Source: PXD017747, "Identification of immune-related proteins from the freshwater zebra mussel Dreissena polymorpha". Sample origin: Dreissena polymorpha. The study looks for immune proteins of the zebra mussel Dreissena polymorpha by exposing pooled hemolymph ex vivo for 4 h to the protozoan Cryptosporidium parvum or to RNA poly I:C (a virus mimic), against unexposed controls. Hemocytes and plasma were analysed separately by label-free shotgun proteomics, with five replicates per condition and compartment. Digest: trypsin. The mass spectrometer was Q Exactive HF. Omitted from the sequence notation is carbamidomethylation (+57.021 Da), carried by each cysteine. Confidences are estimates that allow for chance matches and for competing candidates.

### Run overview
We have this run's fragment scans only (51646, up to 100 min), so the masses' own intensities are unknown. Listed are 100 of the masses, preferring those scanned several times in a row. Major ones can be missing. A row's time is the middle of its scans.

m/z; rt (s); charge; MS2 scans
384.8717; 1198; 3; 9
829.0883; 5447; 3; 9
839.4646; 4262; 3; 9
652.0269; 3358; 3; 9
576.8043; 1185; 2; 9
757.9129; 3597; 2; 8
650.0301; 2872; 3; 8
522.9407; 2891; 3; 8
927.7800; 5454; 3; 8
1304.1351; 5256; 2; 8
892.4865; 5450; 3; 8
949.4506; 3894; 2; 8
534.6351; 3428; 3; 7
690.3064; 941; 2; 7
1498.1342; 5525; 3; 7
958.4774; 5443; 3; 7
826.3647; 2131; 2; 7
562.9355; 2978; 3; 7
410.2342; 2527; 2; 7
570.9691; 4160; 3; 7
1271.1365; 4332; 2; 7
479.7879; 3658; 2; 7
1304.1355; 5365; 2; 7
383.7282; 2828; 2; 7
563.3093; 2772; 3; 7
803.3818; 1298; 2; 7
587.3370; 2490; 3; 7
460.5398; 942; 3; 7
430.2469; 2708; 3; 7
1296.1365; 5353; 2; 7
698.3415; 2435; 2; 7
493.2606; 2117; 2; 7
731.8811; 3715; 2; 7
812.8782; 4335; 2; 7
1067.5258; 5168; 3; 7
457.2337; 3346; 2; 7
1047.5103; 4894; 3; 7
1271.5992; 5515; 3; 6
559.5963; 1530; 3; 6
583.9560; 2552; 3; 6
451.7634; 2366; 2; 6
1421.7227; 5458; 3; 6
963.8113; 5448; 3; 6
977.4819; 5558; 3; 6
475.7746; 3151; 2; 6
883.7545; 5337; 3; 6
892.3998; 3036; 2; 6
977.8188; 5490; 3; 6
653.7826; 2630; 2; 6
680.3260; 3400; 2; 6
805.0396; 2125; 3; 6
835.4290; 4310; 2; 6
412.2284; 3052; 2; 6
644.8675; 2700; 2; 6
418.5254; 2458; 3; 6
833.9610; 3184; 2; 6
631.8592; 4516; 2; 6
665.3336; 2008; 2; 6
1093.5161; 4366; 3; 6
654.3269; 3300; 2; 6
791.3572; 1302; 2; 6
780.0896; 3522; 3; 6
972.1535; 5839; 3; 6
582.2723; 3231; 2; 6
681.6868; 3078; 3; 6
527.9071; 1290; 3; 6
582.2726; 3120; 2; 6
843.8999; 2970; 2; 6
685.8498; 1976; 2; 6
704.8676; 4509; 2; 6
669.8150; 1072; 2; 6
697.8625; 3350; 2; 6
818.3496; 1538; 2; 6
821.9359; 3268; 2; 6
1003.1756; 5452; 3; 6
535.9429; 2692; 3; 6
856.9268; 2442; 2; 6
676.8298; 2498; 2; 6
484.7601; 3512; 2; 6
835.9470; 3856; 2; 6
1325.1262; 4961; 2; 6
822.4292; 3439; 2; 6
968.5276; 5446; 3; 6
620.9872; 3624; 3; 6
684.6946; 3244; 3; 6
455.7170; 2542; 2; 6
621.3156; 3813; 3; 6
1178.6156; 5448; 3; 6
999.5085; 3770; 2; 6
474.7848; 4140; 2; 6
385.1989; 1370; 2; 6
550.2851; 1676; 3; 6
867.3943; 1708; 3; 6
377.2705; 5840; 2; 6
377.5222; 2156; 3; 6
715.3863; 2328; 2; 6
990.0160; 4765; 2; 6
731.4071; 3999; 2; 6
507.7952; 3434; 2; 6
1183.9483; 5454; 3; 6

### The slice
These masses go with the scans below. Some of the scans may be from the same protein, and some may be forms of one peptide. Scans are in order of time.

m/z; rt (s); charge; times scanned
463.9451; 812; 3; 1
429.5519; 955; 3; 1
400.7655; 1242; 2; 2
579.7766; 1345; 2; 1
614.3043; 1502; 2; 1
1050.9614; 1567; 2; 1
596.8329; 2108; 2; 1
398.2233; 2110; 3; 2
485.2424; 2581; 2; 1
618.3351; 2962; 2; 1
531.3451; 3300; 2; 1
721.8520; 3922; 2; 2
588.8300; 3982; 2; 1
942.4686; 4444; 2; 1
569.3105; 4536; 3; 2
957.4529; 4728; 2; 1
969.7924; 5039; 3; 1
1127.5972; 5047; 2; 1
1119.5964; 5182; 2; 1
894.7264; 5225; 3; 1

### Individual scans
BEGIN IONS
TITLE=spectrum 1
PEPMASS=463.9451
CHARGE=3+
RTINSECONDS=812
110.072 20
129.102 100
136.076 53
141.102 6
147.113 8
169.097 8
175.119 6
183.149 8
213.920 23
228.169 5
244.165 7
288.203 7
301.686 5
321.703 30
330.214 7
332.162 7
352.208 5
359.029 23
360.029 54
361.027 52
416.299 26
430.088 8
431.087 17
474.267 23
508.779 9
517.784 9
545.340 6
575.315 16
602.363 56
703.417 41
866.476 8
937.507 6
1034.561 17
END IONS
Match: unknown

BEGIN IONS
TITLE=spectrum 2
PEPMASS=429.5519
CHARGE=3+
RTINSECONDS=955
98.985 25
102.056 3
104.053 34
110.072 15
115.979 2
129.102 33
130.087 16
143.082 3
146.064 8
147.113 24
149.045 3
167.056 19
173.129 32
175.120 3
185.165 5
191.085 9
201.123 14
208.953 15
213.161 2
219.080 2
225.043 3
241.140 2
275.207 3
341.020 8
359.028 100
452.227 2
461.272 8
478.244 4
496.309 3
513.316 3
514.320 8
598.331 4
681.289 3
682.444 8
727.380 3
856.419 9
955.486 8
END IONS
Match: MSIVEEHGEKK (confidence 99%)
Protein: Alpha-1,4 glucan phosphorylase (DPMN_089197, A0A9D4KVI1)
What each peak is: 102.056 [immonium E], 104.053 [immonium M], 110.072 [immonium H], 129.102 [y1-H2O], 130.087 [y1-NH3], 147.113 [y1], 191.085 [a2], 219.080 [b2], 275.207 [y2], 452.227 [internal HGEK], 461.272 [y4], 478.244 [y8++], 598.331 [y5], 727.380 [y6], 856.419 [y7], 955.486 [y8]

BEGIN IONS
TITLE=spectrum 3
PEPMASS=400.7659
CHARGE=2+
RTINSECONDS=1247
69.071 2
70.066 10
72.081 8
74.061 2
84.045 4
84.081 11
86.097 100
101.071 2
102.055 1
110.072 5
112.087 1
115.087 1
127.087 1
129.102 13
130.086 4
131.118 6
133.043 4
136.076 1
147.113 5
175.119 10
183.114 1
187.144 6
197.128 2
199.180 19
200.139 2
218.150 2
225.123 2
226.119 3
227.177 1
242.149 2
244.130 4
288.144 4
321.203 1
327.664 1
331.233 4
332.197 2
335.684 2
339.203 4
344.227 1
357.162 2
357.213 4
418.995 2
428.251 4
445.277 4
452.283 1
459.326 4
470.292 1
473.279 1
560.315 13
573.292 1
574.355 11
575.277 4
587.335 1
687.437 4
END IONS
Match: IIDKLAK (confidence 90%)
Protein: Vitellinogen open beta-sheet domain-containing protein (DPMN_105046, A0A9D4HE49)
What each peak is: 84.081 [immonium K-NH3], 86.097 [immonium L/I], 129.102 [y1-H2O], 130.086 [y1-NH3], 147.113 [y1], 199.180 [a2], 200.139 [y2-H2O], 218.150 [y2], 227.177 [b2], 244.130 [internal DK], 331.233 [y3], 344.227 [y6++], 357.213 [internal IDK], 428.251 [internal DKLA], 452.283 [b4-H2O], 459.326 [y4], 470.292 [b4], 574.355 [y5], 687.437 [y6]

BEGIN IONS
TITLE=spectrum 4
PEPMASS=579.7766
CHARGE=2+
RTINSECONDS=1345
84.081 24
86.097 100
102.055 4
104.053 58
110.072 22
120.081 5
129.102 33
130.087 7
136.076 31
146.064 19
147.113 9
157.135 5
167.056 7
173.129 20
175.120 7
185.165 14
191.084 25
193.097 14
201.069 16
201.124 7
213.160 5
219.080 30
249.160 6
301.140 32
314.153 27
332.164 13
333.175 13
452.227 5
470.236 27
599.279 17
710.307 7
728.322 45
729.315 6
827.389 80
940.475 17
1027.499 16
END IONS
Relative to scan 2, the neutral mass is about 128.10 Da lighter. The peaks in common include that scan's b2 and y1. Moved by the same mass: scan 2's y4 to 333.175 (y3 here), y5 to 470.236 (y4 here), y6 to 599.279 (y5 here), y7 to 728.322 (y6 here), y8 to 827.389 (y7 here).
Match: MSIVEEHGEK (confidence 99%)
Protein: Alpha-1,4 glucan phosphorylase (DPMN_089197, A0A9D4KVI1)
What each peak is: 84.081 [immonium K-NH3], 86.097 [immonium L/I], 102.055 [immonium E], 104.053 [immonium M], 110.072 [immonium H], 129.102 [y1-H2O], 130.087 [y1-NH3], 147.113 [y1], 173.129 [internal SI-CO], 185.165 [internal IV-CO], 191.084 [a2], 201.069 [b2-H2O], 201.124 [internal SI], 213.160 [internal IV], 219.080 [b2], 314.153 [b3-H2O], 332.164 [b3], 333.175 [y3], 452.227 [y4-H2O], 470.236 [y4], 599.279 [y5], 710.307 [y6-H2O], 728.322 [y6], 827.389 [y7], 940.475 [y8], 1027.499 [y9]

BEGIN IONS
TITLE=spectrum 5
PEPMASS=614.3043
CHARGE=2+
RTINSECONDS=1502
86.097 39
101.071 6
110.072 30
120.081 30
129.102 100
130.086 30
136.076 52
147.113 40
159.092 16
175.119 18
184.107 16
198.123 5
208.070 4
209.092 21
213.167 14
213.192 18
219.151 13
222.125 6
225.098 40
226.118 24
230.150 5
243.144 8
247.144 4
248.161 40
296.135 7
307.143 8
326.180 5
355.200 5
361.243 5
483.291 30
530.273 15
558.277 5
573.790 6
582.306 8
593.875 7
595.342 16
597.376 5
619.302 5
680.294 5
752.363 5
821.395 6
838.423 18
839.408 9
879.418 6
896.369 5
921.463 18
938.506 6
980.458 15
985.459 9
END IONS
Match: NKM[+15.9949]QDFSITK (confidence 99%)
Protein: Vitellinogen open beta-sheet domain-containing protein (DPMN_105046, A0A9D4HE49)
What each peak is: 86.097 [immonium L/I], 101.071 [immonium Q], 120.081 [immonium F], 129.102 [y1-H2O], 130.086 [y1-NH3], 147.113 [y1], 226.118 [b2-NH3], 230.150 [y2-H2O], 243.144 [b2], 248.161 [y2], 326.180 [b3-CH4SO], 361.243 [y3], 582.306 [prec-CH4SO++], 595.342 [y5], 821.395 [y7-NH3], 838.423 [y7], 921.463 [y8-CH4SO], 980.458 [b8], 985.459 [y8]

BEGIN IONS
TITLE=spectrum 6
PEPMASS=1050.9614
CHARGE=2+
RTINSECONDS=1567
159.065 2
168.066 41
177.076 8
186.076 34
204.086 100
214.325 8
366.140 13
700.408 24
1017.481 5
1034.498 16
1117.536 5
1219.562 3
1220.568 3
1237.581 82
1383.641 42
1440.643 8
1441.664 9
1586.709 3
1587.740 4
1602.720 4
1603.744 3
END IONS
Match: unidentified

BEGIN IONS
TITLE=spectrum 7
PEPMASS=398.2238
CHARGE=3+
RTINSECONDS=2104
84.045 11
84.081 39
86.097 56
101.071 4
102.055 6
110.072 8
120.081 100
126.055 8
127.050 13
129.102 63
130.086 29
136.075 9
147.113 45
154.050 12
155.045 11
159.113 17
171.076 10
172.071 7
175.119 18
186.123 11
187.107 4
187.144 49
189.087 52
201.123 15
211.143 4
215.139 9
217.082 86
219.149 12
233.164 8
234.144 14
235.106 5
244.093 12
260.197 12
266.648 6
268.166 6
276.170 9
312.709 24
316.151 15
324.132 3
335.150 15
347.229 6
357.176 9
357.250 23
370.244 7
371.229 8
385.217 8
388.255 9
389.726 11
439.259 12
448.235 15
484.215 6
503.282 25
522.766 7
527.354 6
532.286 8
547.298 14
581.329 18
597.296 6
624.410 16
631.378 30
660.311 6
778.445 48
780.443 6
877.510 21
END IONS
Match: VSEVFKDQLK (confidence 99%)
Protein: Alpha-1,4 glucan phosphorylase (DPMN_089197, A0A9D4KVI1)
What each peak is: 84.045 [immonium E-H2O], 84.081 [immonium K-NH3], 86.097 [immonium L/I], 101.071 [immonium Q], 102.055 [immonium E], 120.081 [immonium F], 129.102 [y1-H2O], 130.086 [y1-NH3], 147.113 [y1], 159.113 [a2], 187.107 [b2], 260.197 [y2], 316.151 [b3], 357.176 [internal DQL], 370.244 [y3-H2O], 371.229 [y3-NH3], 388.255 [y3], 389.726 [y6++], 439.259 [y7++], 503.282 [y4], 547.298 [y9++], 631.378 [y5], 778.445 [y6], 877.510 [y7]

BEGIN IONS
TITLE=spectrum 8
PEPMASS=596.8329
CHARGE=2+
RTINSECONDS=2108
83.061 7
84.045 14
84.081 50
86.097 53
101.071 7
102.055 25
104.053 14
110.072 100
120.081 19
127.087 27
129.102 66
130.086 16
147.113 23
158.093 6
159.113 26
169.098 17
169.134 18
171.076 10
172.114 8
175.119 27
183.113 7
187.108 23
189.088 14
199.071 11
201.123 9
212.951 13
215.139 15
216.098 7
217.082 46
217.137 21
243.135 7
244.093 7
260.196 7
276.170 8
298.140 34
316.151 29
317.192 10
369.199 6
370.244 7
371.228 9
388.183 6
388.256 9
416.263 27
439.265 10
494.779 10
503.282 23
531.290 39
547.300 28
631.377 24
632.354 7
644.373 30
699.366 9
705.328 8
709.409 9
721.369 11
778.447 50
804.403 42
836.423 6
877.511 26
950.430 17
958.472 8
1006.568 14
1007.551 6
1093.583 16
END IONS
Same neutral mass as scan 7, at another charge and at about the same time. The peaks in common include scan 7's y2, y3, y4, y5, y6, y7, y7++ and y9++.
Match: VSEVFKDQLK (confidence 99%)
Protein: Alpha-1,4 glucan phosphorylase (DPMN_089197, A0A9D4KVI1)
What each peak is: 84.045 [immonium E-H2O], 84.081 [immonium K-NH3], 86.097 [immonium L/I], 101.071 [immonium Q], 102.055 [immonium E], 120.081 [immonium F], 129.102 [y1-H2O], 130.086 [y1-NH3], 147.113 [y1], 159.113 [a2], 169.098 [b2-H2O], 187.108 [b2], 260.196 [y2], 298.140 [b3-H2O], 316.151 [b3], 370.244 [y3-H2O], 371.228 [y3-NH3], 388.256 [y3], 439.265 [y7++], 494.779 [y8-H2O++], 503.282 [y4], 547.300 [y9++], 631.377 [y5], 778.447 [y6], 877.511 [y7], 1093.583 [y9]

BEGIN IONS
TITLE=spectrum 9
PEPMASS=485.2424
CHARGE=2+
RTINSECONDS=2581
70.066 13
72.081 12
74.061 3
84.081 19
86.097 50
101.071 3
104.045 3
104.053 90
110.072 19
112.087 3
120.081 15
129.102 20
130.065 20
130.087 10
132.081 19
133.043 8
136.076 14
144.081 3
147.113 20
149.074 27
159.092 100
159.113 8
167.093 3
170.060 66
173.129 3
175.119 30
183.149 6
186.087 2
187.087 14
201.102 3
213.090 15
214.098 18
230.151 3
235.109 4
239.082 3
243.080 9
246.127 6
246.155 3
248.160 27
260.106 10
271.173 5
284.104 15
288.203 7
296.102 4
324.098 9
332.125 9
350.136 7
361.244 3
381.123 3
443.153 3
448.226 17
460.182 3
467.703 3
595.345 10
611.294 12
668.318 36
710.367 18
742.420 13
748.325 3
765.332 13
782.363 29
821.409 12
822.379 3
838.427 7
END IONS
Compared with scan 5, the neutral mass is about 258.12 Da lighter. The peaks in common include scan 5's y1, y2, y3, y5 and y7.
Match: MQDFSITK (confidence 90%)
Protein: Vitellinogen open beta-sheet domain-containing protein (DPMN_105046, A0A9D4HE49)
What each peak is: 74.061 [immonium T], 84.081 [immonium K-NH3], 86.097 [immonium L/I], 101.071 [immonium Q], 104.053 [immonium M], 120.081 [immonium F], 129.102 [y1-H2O], 130.087 [y1-NH3], 147.113 [y1], 230.151 [y2-H2O], 243.080 [b2-NH3], 248.160 [y2], 260.106 [b2], 332.125 [internal DFS-H2O], 350.136 [internal DFS], 361.244 [y3], 595.345 [y5], 710.367 [y6], 821.409 [y7-NH3], 838.427 [y7]

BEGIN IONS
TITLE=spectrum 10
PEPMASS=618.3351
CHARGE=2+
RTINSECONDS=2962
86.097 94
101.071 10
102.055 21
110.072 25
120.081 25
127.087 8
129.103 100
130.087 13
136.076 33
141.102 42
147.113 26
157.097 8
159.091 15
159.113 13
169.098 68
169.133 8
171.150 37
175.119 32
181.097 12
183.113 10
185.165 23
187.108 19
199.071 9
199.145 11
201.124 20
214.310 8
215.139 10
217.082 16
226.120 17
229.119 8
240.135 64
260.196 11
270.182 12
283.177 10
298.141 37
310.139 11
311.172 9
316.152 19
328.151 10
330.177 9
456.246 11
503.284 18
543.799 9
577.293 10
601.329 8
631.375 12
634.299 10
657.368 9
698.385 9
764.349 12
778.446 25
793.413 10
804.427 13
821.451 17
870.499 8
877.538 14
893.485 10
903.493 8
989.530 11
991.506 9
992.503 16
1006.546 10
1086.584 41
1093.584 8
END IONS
Against scan 8, the neutral mass is about 43.00 Da heavier. Shared peaks include scan 8's b2, b3, y1, y2 and y4. Moved by the same mass: that scan's y6 to 821.451.
Match: VSEVFK[+43.0058]DQLK (confidence 85%)
Protein: Alpha-1,4 glucan phosphorylase (DPMN_089197, A0A9D4KVI1)
What each peak is: 86.097 [immonium L/I], 101.071 [immonium Q], 102.055 [immonium E], 120.081 [immonium F], 129.103 [y1-H2O], 130.087 [y1-NH3], 147.113 [y1], 159.113 [a2], 169.098 [b2-H2O], 187.108 [b2], 260.196 [y2], 298.141 [b3-H2O], 316.152 [b3], 503.284 [y4], 657.368 [y5-NH3], 804.427 [y6-NH3], 821.451 [y6], 903.493 [y7-NH3]

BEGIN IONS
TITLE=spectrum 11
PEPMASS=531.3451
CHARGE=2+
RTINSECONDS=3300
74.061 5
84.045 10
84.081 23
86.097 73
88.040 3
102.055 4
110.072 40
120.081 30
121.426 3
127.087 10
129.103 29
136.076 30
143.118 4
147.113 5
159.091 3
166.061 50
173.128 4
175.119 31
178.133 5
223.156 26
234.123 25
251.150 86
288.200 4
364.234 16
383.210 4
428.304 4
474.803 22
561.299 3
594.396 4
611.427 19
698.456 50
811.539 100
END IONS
Match: no peptide assigned

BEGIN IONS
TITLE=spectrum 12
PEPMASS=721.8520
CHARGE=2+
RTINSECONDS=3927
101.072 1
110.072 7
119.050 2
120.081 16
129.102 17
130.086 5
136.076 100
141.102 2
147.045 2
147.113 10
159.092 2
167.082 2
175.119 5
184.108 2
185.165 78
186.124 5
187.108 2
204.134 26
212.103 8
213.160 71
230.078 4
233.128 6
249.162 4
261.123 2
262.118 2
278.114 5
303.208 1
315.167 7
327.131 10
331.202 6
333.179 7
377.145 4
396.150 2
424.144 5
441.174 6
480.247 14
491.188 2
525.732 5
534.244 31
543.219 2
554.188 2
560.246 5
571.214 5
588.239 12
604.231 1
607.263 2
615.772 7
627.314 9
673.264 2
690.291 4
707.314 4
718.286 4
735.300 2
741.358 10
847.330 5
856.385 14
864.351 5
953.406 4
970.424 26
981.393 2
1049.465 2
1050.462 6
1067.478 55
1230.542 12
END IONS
Match: VLYPNDNFFEGK (confidence 99%)
Protein: Alpha-1,4 glucan phosphorylase (DPMN_089197, A0A9D4KVI1)
What each peak is: 120.081 [immonium F], 129.102 [y1-H2O], 130.086 [y1-NH3], 136.076 [immonium Y], 147.113 [y1], 184.108 [internal PN-CO], 185.165 [a2], 186.124 [y2-H2O], 187.108 [y2-NH3], 204.134 [y2], 212.103 [internal PN], 213.160 [b2], 230.078 [internal ND], 233.128 [internal YP-CO], 261.123 [internal YP], 262.118 [internal NF], 315.167 [y3-H2O], 327.131 [internal PND], 333.179 [y3], 377.145 [internal DNF], 441.174 [internal PNDN], 480.247 [y4], 491.188 [internal NDNF], 525.732 [y9-NH3++], 534.244 [y9++], 588.239 [internal PNDNF], 607.263 [y10-NH3++], 615.772 [y10++], 627.314 [y5], 741.358 [y6], 856.385 [y7], 953.406 [y8-NH3], 970.424 [y8], 1049.465 [y9-H2O], 1050.462 [y9-NH3], 1067.478 [y9], 1230.542 [y10]

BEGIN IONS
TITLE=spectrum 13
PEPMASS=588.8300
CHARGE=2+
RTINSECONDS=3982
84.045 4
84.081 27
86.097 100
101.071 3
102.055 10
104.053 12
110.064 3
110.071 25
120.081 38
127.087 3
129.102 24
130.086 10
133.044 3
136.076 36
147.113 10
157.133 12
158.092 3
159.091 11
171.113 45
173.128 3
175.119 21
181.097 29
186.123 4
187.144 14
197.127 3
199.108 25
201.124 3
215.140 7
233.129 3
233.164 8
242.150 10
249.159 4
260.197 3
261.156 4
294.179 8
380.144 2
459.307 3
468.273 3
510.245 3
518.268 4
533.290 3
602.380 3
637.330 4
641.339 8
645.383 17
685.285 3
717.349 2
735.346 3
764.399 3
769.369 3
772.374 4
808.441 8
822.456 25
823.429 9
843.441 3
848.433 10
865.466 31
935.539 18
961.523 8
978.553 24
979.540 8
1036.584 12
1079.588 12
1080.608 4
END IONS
Match: PTLGYWK[+43.0058]IR (confidence 90%)
Protein: glutathione transferase (DPMN_094164, A0A9D4L595)
What each peak is: 86.097 [immonium L/I], 136.076 [immonium Y], 158.092 [y1-NH3], 159.091 [immonium W], 171.113 [a2], 175.119 [y1], 181.097 [b2-H2O], 187.144 [internal TL-CO], 197.127 [internal TL-H2O], 199.108 [b2], 215.140 [internal TL], 294.179 [b3-H2O], 459.307 [y3], 645.383 [y4], 808.441 [y5], 848.433 [y6-NH3], 865.466 [y6], 961.523 [y7-NH3], 978.553 [y7], 1079.588 [y8]

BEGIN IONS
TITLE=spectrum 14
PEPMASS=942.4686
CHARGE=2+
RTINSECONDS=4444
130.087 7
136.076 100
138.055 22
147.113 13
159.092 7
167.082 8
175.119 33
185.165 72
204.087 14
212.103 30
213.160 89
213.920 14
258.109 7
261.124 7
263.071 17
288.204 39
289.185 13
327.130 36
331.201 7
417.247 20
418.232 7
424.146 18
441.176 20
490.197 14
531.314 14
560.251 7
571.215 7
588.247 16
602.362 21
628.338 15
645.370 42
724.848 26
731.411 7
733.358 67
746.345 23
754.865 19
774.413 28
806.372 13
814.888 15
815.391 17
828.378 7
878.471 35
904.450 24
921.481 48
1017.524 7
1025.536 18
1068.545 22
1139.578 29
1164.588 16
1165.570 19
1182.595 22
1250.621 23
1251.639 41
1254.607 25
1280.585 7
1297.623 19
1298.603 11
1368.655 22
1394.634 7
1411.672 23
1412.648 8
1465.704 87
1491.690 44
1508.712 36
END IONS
Against scan 12, this peptide measures about 441.23 Da heavier. The peaks in common include scan 12's b2. Shifted by that mass: that scan's y2 to 645.370 (y5 here), y3 to 774.413 (y6 here), y4 to 921.481 (y7 here), y5 to 1068.545 (y8 here), y6 to 1182.595 (y9 here).
Match: VLYPNDNFFEGK[+43.0058]ELR (confidence 90%)
Protein: Alpha-1,4 glucan phosphorylase (DPMN_089197, A0A9D4KVI1)
What each peak is: 136.076 [immonium Y], 175.119 [y1], 185.165 [a2], 212.103 [internal PN], 213.160 [b2], 261.124 [internal YP], 288.204 [y2], 327.130 [internal PND], 417.247 [y3], 441.176 [internal PNDN], 490.197 [internal YPND], 588.247 [internal PNDNF], 628.338 [y5-NH3], 645.370 [y5], 746.345 [y12-NH3++], 754.865 [y12++], 774.413 [y6], 904.450 [y7-NH3], 921.481 [y7], 1068.545 [y8], 1164.588 [y9-H2O], 1165.570 [y9-NH3], 1182.595 [y9], 1280.585 [y10-NH3], 1297.623 [y10], 1394.634 [y11-NH3], 1411.672 [y11], 1491.690 [y12-NH3], 1508.712 [y12]

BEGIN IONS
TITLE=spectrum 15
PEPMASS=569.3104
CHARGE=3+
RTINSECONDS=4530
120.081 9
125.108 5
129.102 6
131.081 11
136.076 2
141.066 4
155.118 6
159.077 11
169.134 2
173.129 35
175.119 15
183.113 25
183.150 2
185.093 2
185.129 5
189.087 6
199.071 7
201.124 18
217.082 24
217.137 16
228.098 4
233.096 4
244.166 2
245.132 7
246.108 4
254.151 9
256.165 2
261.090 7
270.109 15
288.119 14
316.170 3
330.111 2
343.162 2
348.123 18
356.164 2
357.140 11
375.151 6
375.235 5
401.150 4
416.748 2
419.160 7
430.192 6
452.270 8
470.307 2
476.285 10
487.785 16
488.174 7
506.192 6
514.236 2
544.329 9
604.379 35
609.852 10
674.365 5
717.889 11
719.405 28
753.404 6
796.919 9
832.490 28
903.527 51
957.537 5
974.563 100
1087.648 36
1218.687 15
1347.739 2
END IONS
Match: unknown

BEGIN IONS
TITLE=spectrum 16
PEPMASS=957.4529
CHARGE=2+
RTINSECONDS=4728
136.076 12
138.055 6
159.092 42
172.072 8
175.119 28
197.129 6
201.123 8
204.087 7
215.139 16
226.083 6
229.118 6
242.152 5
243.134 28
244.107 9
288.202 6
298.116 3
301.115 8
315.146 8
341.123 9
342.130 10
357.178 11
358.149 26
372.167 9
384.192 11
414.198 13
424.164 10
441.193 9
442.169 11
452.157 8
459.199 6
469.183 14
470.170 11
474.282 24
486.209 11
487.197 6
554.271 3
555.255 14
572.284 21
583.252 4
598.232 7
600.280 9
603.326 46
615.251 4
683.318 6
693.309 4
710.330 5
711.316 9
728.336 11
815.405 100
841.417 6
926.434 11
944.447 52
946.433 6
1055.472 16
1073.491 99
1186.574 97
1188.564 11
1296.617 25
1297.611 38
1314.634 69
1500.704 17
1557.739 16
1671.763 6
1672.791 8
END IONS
Match: IENGWQIEEPDEWLR (confidence 99%)
Protein: Alpha-1,4 glucan phosphorylase (DPMN_089197, A0A9D4KVI1)
What each peak is: 159.092 [immonium W], 172.072 [internal NG], 175.119 [y1], 215.139 [a2], 242.152 [internal QI], 243.134 [b2], 244.107 [internal GW], 288.202 [y2], 301.115 [internal ENG], 315.146 [internal WQ], 342.130 [internal EPD], 357.178 [b3], 358.149 [internal NGW], 372.167 [internal GWQ], 414.198 [b4], 474.282 [y3], 486.209 [internal NGWQ], 487.197 [internal ENGW], 572.284 [a5], 583.252 [b5-NH3], 600.280 [b5], 603.326 [y4], 710.330 [b6-H2O], 711.316 [b6-NH3], 728.336 [b6], 815.405 [y6], 841.417 [b7], 926.434 [y7-H2O], 944.447 [y7], 1055.472 [y8-H2O], 1073.491 [y8], 1186.574 [y9], 1296.617 [y10-H2O], 1297.611 [y10-NH3], 1314.634 [y10], 1500.704 [y11], 1557.739 [y12], 1671.763 [y13]

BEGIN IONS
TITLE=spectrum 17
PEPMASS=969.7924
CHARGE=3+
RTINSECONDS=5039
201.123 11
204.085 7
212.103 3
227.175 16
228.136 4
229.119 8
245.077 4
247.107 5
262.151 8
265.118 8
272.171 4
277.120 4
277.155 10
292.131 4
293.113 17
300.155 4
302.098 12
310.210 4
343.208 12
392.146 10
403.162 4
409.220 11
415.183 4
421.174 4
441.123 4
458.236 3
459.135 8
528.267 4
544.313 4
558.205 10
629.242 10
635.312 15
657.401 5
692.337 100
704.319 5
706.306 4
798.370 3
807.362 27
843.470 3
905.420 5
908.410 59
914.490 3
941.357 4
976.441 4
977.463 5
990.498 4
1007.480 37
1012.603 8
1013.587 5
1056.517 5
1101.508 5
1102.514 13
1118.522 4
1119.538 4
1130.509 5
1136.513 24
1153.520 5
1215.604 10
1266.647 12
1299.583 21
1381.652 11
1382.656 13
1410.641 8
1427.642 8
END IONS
Match: LLLTYAGEEFEDVQYEVTDGPEFSR (confidence 99%)
Protein: glutathione transferase (DPMN_094164, A0A9D4L595)
What each peak is: 201.123 [internal VT], 227.175 [b2], 228.136 [internal VQ], 229.119 [internal EV], 245.077 [internal ED], 247.107 [internal TY-H2O], 262.151 [y2], 265.118 [internal TY], 277.120 [internal EF], 292.131 [internal QY], 293.113 [internal YE], 392.146 [internal FED], 403.162 [internal QYE-H2O], 409.220 [y3], 421.174 [internal QYE], 635.312 [y5], 657.401 [b6-H2O], 692.337 [y6], 807.362 [y7], 908.410 [y8], 1007.480 [y9], 1136.513 [y10], 1299.583 [y11], 1381.652 [b12], 1382.656 [b12 iso1], 1427.642 [y12]

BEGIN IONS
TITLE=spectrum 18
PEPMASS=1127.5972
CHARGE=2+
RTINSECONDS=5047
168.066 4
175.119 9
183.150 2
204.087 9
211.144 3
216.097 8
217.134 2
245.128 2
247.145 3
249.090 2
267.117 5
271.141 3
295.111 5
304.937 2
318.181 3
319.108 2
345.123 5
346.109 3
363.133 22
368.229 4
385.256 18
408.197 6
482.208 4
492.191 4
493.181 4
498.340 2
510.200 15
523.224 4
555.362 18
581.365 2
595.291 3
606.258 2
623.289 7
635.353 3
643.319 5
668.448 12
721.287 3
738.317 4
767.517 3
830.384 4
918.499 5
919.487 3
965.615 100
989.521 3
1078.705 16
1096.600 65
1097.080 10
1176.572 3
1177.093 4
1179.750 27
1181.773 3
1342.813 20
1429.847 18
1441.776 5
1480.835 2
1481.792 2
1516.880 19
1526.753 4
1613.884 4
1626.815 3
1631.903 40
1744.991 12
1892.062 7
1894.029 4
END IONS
Match: NTM[+15.9949]FIDSSYTIPTVIGLPLR (confidence 99%)
Protein: Vitellinogen open beta-sheet domain-containing protein (DPMN_105046, A0A9D4HE49)
What each peak is: 175.119 [y1], 183.150 [internal IP-CO], 211.144 [internal IP], 216.097 [b2], 249.090 [internal TM[+15.9949]], 267.117 [internal M[+15.9949]F-CO], 295.111 [internal M[+15.9949]F], 345.123 [b3-H2O], 346.109 [b3-NH3], 363.133 [b3], 368.229 [y3-NH3], 385.256 [y3], 408.197 [internal M[+15.9949]FI], 482.208 [a4], 492.191 [b4-H2O], 493.181 [b4-NH3], 498.340 [y4], 510.200 [b4], 523.224 [internal M[+15.9949]FID], 555.362 [y5], 581.365 [internal PTVIGL], 595.291 [a5], 606.258 [b5-NH3], 623.289 [b5], 668.448 [y6], 721.287 [b6-NH3], 738.317 [b6], 767.517 [y7], 965.615 [y9], 1078.705 [y10], 1179.750 [y11], 1342.813 [y12], 1429.847 [y13], 1516.880 [y14], 1613.884 [y15-H2O], 1631.903 [y15], 1744.991 [y16], 1892.062 [y17]

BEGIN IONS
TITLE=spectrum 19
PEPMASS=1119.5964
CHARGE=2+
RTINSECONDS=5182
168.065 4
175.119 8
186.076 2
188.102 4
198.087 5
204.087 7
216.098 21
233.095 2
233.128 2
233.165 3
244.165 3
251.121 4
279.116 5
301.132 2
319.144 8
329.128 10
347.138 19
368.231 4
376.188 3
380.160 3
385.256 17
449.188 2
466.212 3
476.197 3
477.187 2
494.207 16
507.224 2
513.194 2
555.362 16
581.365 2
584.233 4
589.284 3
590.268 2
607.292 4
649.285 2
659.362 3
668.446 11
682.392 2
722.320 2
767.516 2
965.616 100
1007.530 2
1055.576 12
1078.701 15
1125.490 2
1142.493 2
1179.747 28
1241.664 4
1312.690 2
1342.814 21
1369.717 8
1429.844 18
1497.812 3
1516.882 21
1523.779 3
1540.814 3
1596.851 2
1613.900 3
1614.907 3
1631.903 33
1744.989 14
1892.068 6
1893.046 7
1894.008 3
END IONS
Against scan 18, the neutral mass is about 16.00 Da lighter. Recurring here: that scan's y10, y11, y12, y13, y14, y15, y16 and y17. Moved by the same mass: that scan's b3 to 347.138, b4 to 494.207, b5 to 607.292, b6 to 722.320.
Match: NTMFIDSSYTIPTVIGLPLR (confidence 99%)
Protein: Vitellinogen open beta-sheet domain-containing protein (DPMN_105046, A0A9D4HE49)
What each peak is: 175.119 [y1], 188.102 [a2], 198.087 [b2-H2O], 216.098 [b2], 233.095 [internal TM], 251.121 [internal MF-CO], 279.116 [internal MF], 319.144 [a3], 329.128 [b3-H2O], 347.138 [b3], 368.231 [y3-NH3], 376.188 [internal FID], 385.256 [y3], 466.212 [a4], 476.197 [b4-H2O], 494.207 [b4], 507.224 [internal MFID], 555.362 [y5], 581.365 [internal PTVIGL], 589.284 [b5-H2O], 590.268 [b5-NH3], 607.292 [b5], 668.446 [y6], 722.320 [b6], 767.516 [y7], 965.616 [y9], 1078.701 [y10], 1142.493 [b10-H2O], 1179.747 [y11], 1342.814 [y12], 1429.844 [y13], 1516.882 [y14], 1613.900 [y15-H2O], 1614.907 [y15-H2O iso1], 1631.903 [y15], 1744.989 [y16], 1892.068 [y17]

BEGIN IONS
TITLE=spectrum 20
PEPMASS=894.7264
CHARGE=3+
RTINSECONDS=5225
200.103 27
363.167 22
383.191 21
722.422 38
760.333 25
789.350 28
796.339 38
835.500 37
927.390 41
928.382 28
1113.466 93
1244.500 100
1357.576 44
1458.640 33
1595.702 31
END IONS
Match: QAYLGEDFYHTIMWMEEAYER (confidence 90%)
Protein: Prolyl 4-hydroxylase peptide-substrate-binding domain-containing protein (DPMN_025490, A0A9D4LPX4)
What each peak is: 200.103 [b2], 363.167 [b3], 789.350 [y12-H2O++], 796.339 [y6], 927.390 [y7], 1113.466 [y8], 1244.500 [y9], 1357.576 [y10], 1458.640 [y11], 1595.702 [y12]

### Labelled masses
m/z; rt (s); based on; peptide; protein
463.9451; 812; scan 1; unlabelled; -
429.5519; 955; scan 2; MSIVEEHGEKK; Alpha-1,4 glucan phosphorylase (A0A9D4KVI1)
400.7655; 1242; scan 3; IIDKLAK; Vitellinogen open beta-sheet domain-containing protein (A0A9D4HE49)
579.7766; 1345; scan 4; MSIVEEHGEK; Alpha-1,4 glucan phosphorylase (A0A9D4KVI1)
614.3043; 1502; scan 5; NKM[+15.9949]QDFSITK; Vitellinogen open beta-sheet domain-containing protein (A0A9D4HE49)
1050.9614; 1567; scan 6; unlabelled; -
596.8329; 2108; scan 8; VSEVFKDQLK; Alpha-1,4 glucan phosphorylase (A0A9D4KVI1)
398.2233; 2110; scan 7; VSEVFKDQLK; Alpha-1,4 glucan phosphorylase (A0A9D4KVI1)
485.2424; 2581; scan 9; MQDFSITK; Vitellinogen open beta-sheet domain-containing protein (A0A9D4HE49)
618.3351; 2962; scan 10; VSEVFK[+43.0058]DQLK; Alpha-1,4 glucan phosphorylase (A0A9D4KVI1)
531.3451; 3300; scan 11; unlabelled; -
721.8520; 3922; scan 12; VLYPNDNFFEGK; Alpha-1,4 glucan phosphorylase (A0A9D4KVI1)
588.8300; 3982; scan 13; PTLGYWK[+43.0058]IR; glutathione transferase (A0A9D4L595)
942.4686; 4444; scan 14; VLYPNDNFFEGK[+43.0058]ELR; Alpha-1,4 glucan phosphorylase (A0A9D4KVI1)
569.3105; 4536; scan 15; unlabelled; -
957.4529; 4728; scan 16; IENGWQIEEPDEWLR; Alpha-1,4 glucan phosphorylase (A0A9D4KVI1)
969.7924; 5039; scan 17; LLLTYAGEEFEDVQYEVTDGPEFSR; glutathione transferase (A0A9D4L595)
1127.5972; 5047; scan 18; NTM[+15.9949]FIDSSYTIPTVIGLPLR; Vitellinogen open beta-sheet domain-containing protein (A0A9D4HE49)
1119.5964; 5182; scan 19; NTMFIDSSYTIPTVIGLPLR; Vitellinogen open beta-sheet domain-containing protein (A0A9D4HE49)
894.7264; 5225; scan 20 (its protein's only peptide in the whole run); QAYLGEDFYHTIMWMEEAYER; Prolyl 4-hydroxylase peptide-substrate-binding domain-containing protein (A0A9D4LPX4) (rests on one peptide)

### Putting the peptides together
- Scans 2, 4, 7, 8, 10, 12, 14 and 16: 6 peptides of Alpha-1,4 glucan phosphorylase (DPMN_089197, A0A9D4KVI1). These scans cover residues 90-104, 198-212, 348-358 and 707-716 of its 774 residues.
- Scans 3, 5, 9, 18 and 19: 4 peptides of Vitellinogen open beta-sheet domain-containing protein (DPMN_105046, A0A9D4HE49). These scans cover residues 31-67 of its 103 residues.
- Scans 13 and 17: 2 peptides of glutathione transferase (DPMN_094164, A0A9D4L595). These scans cover residues 2-10 and 18-42 of its 208 residues.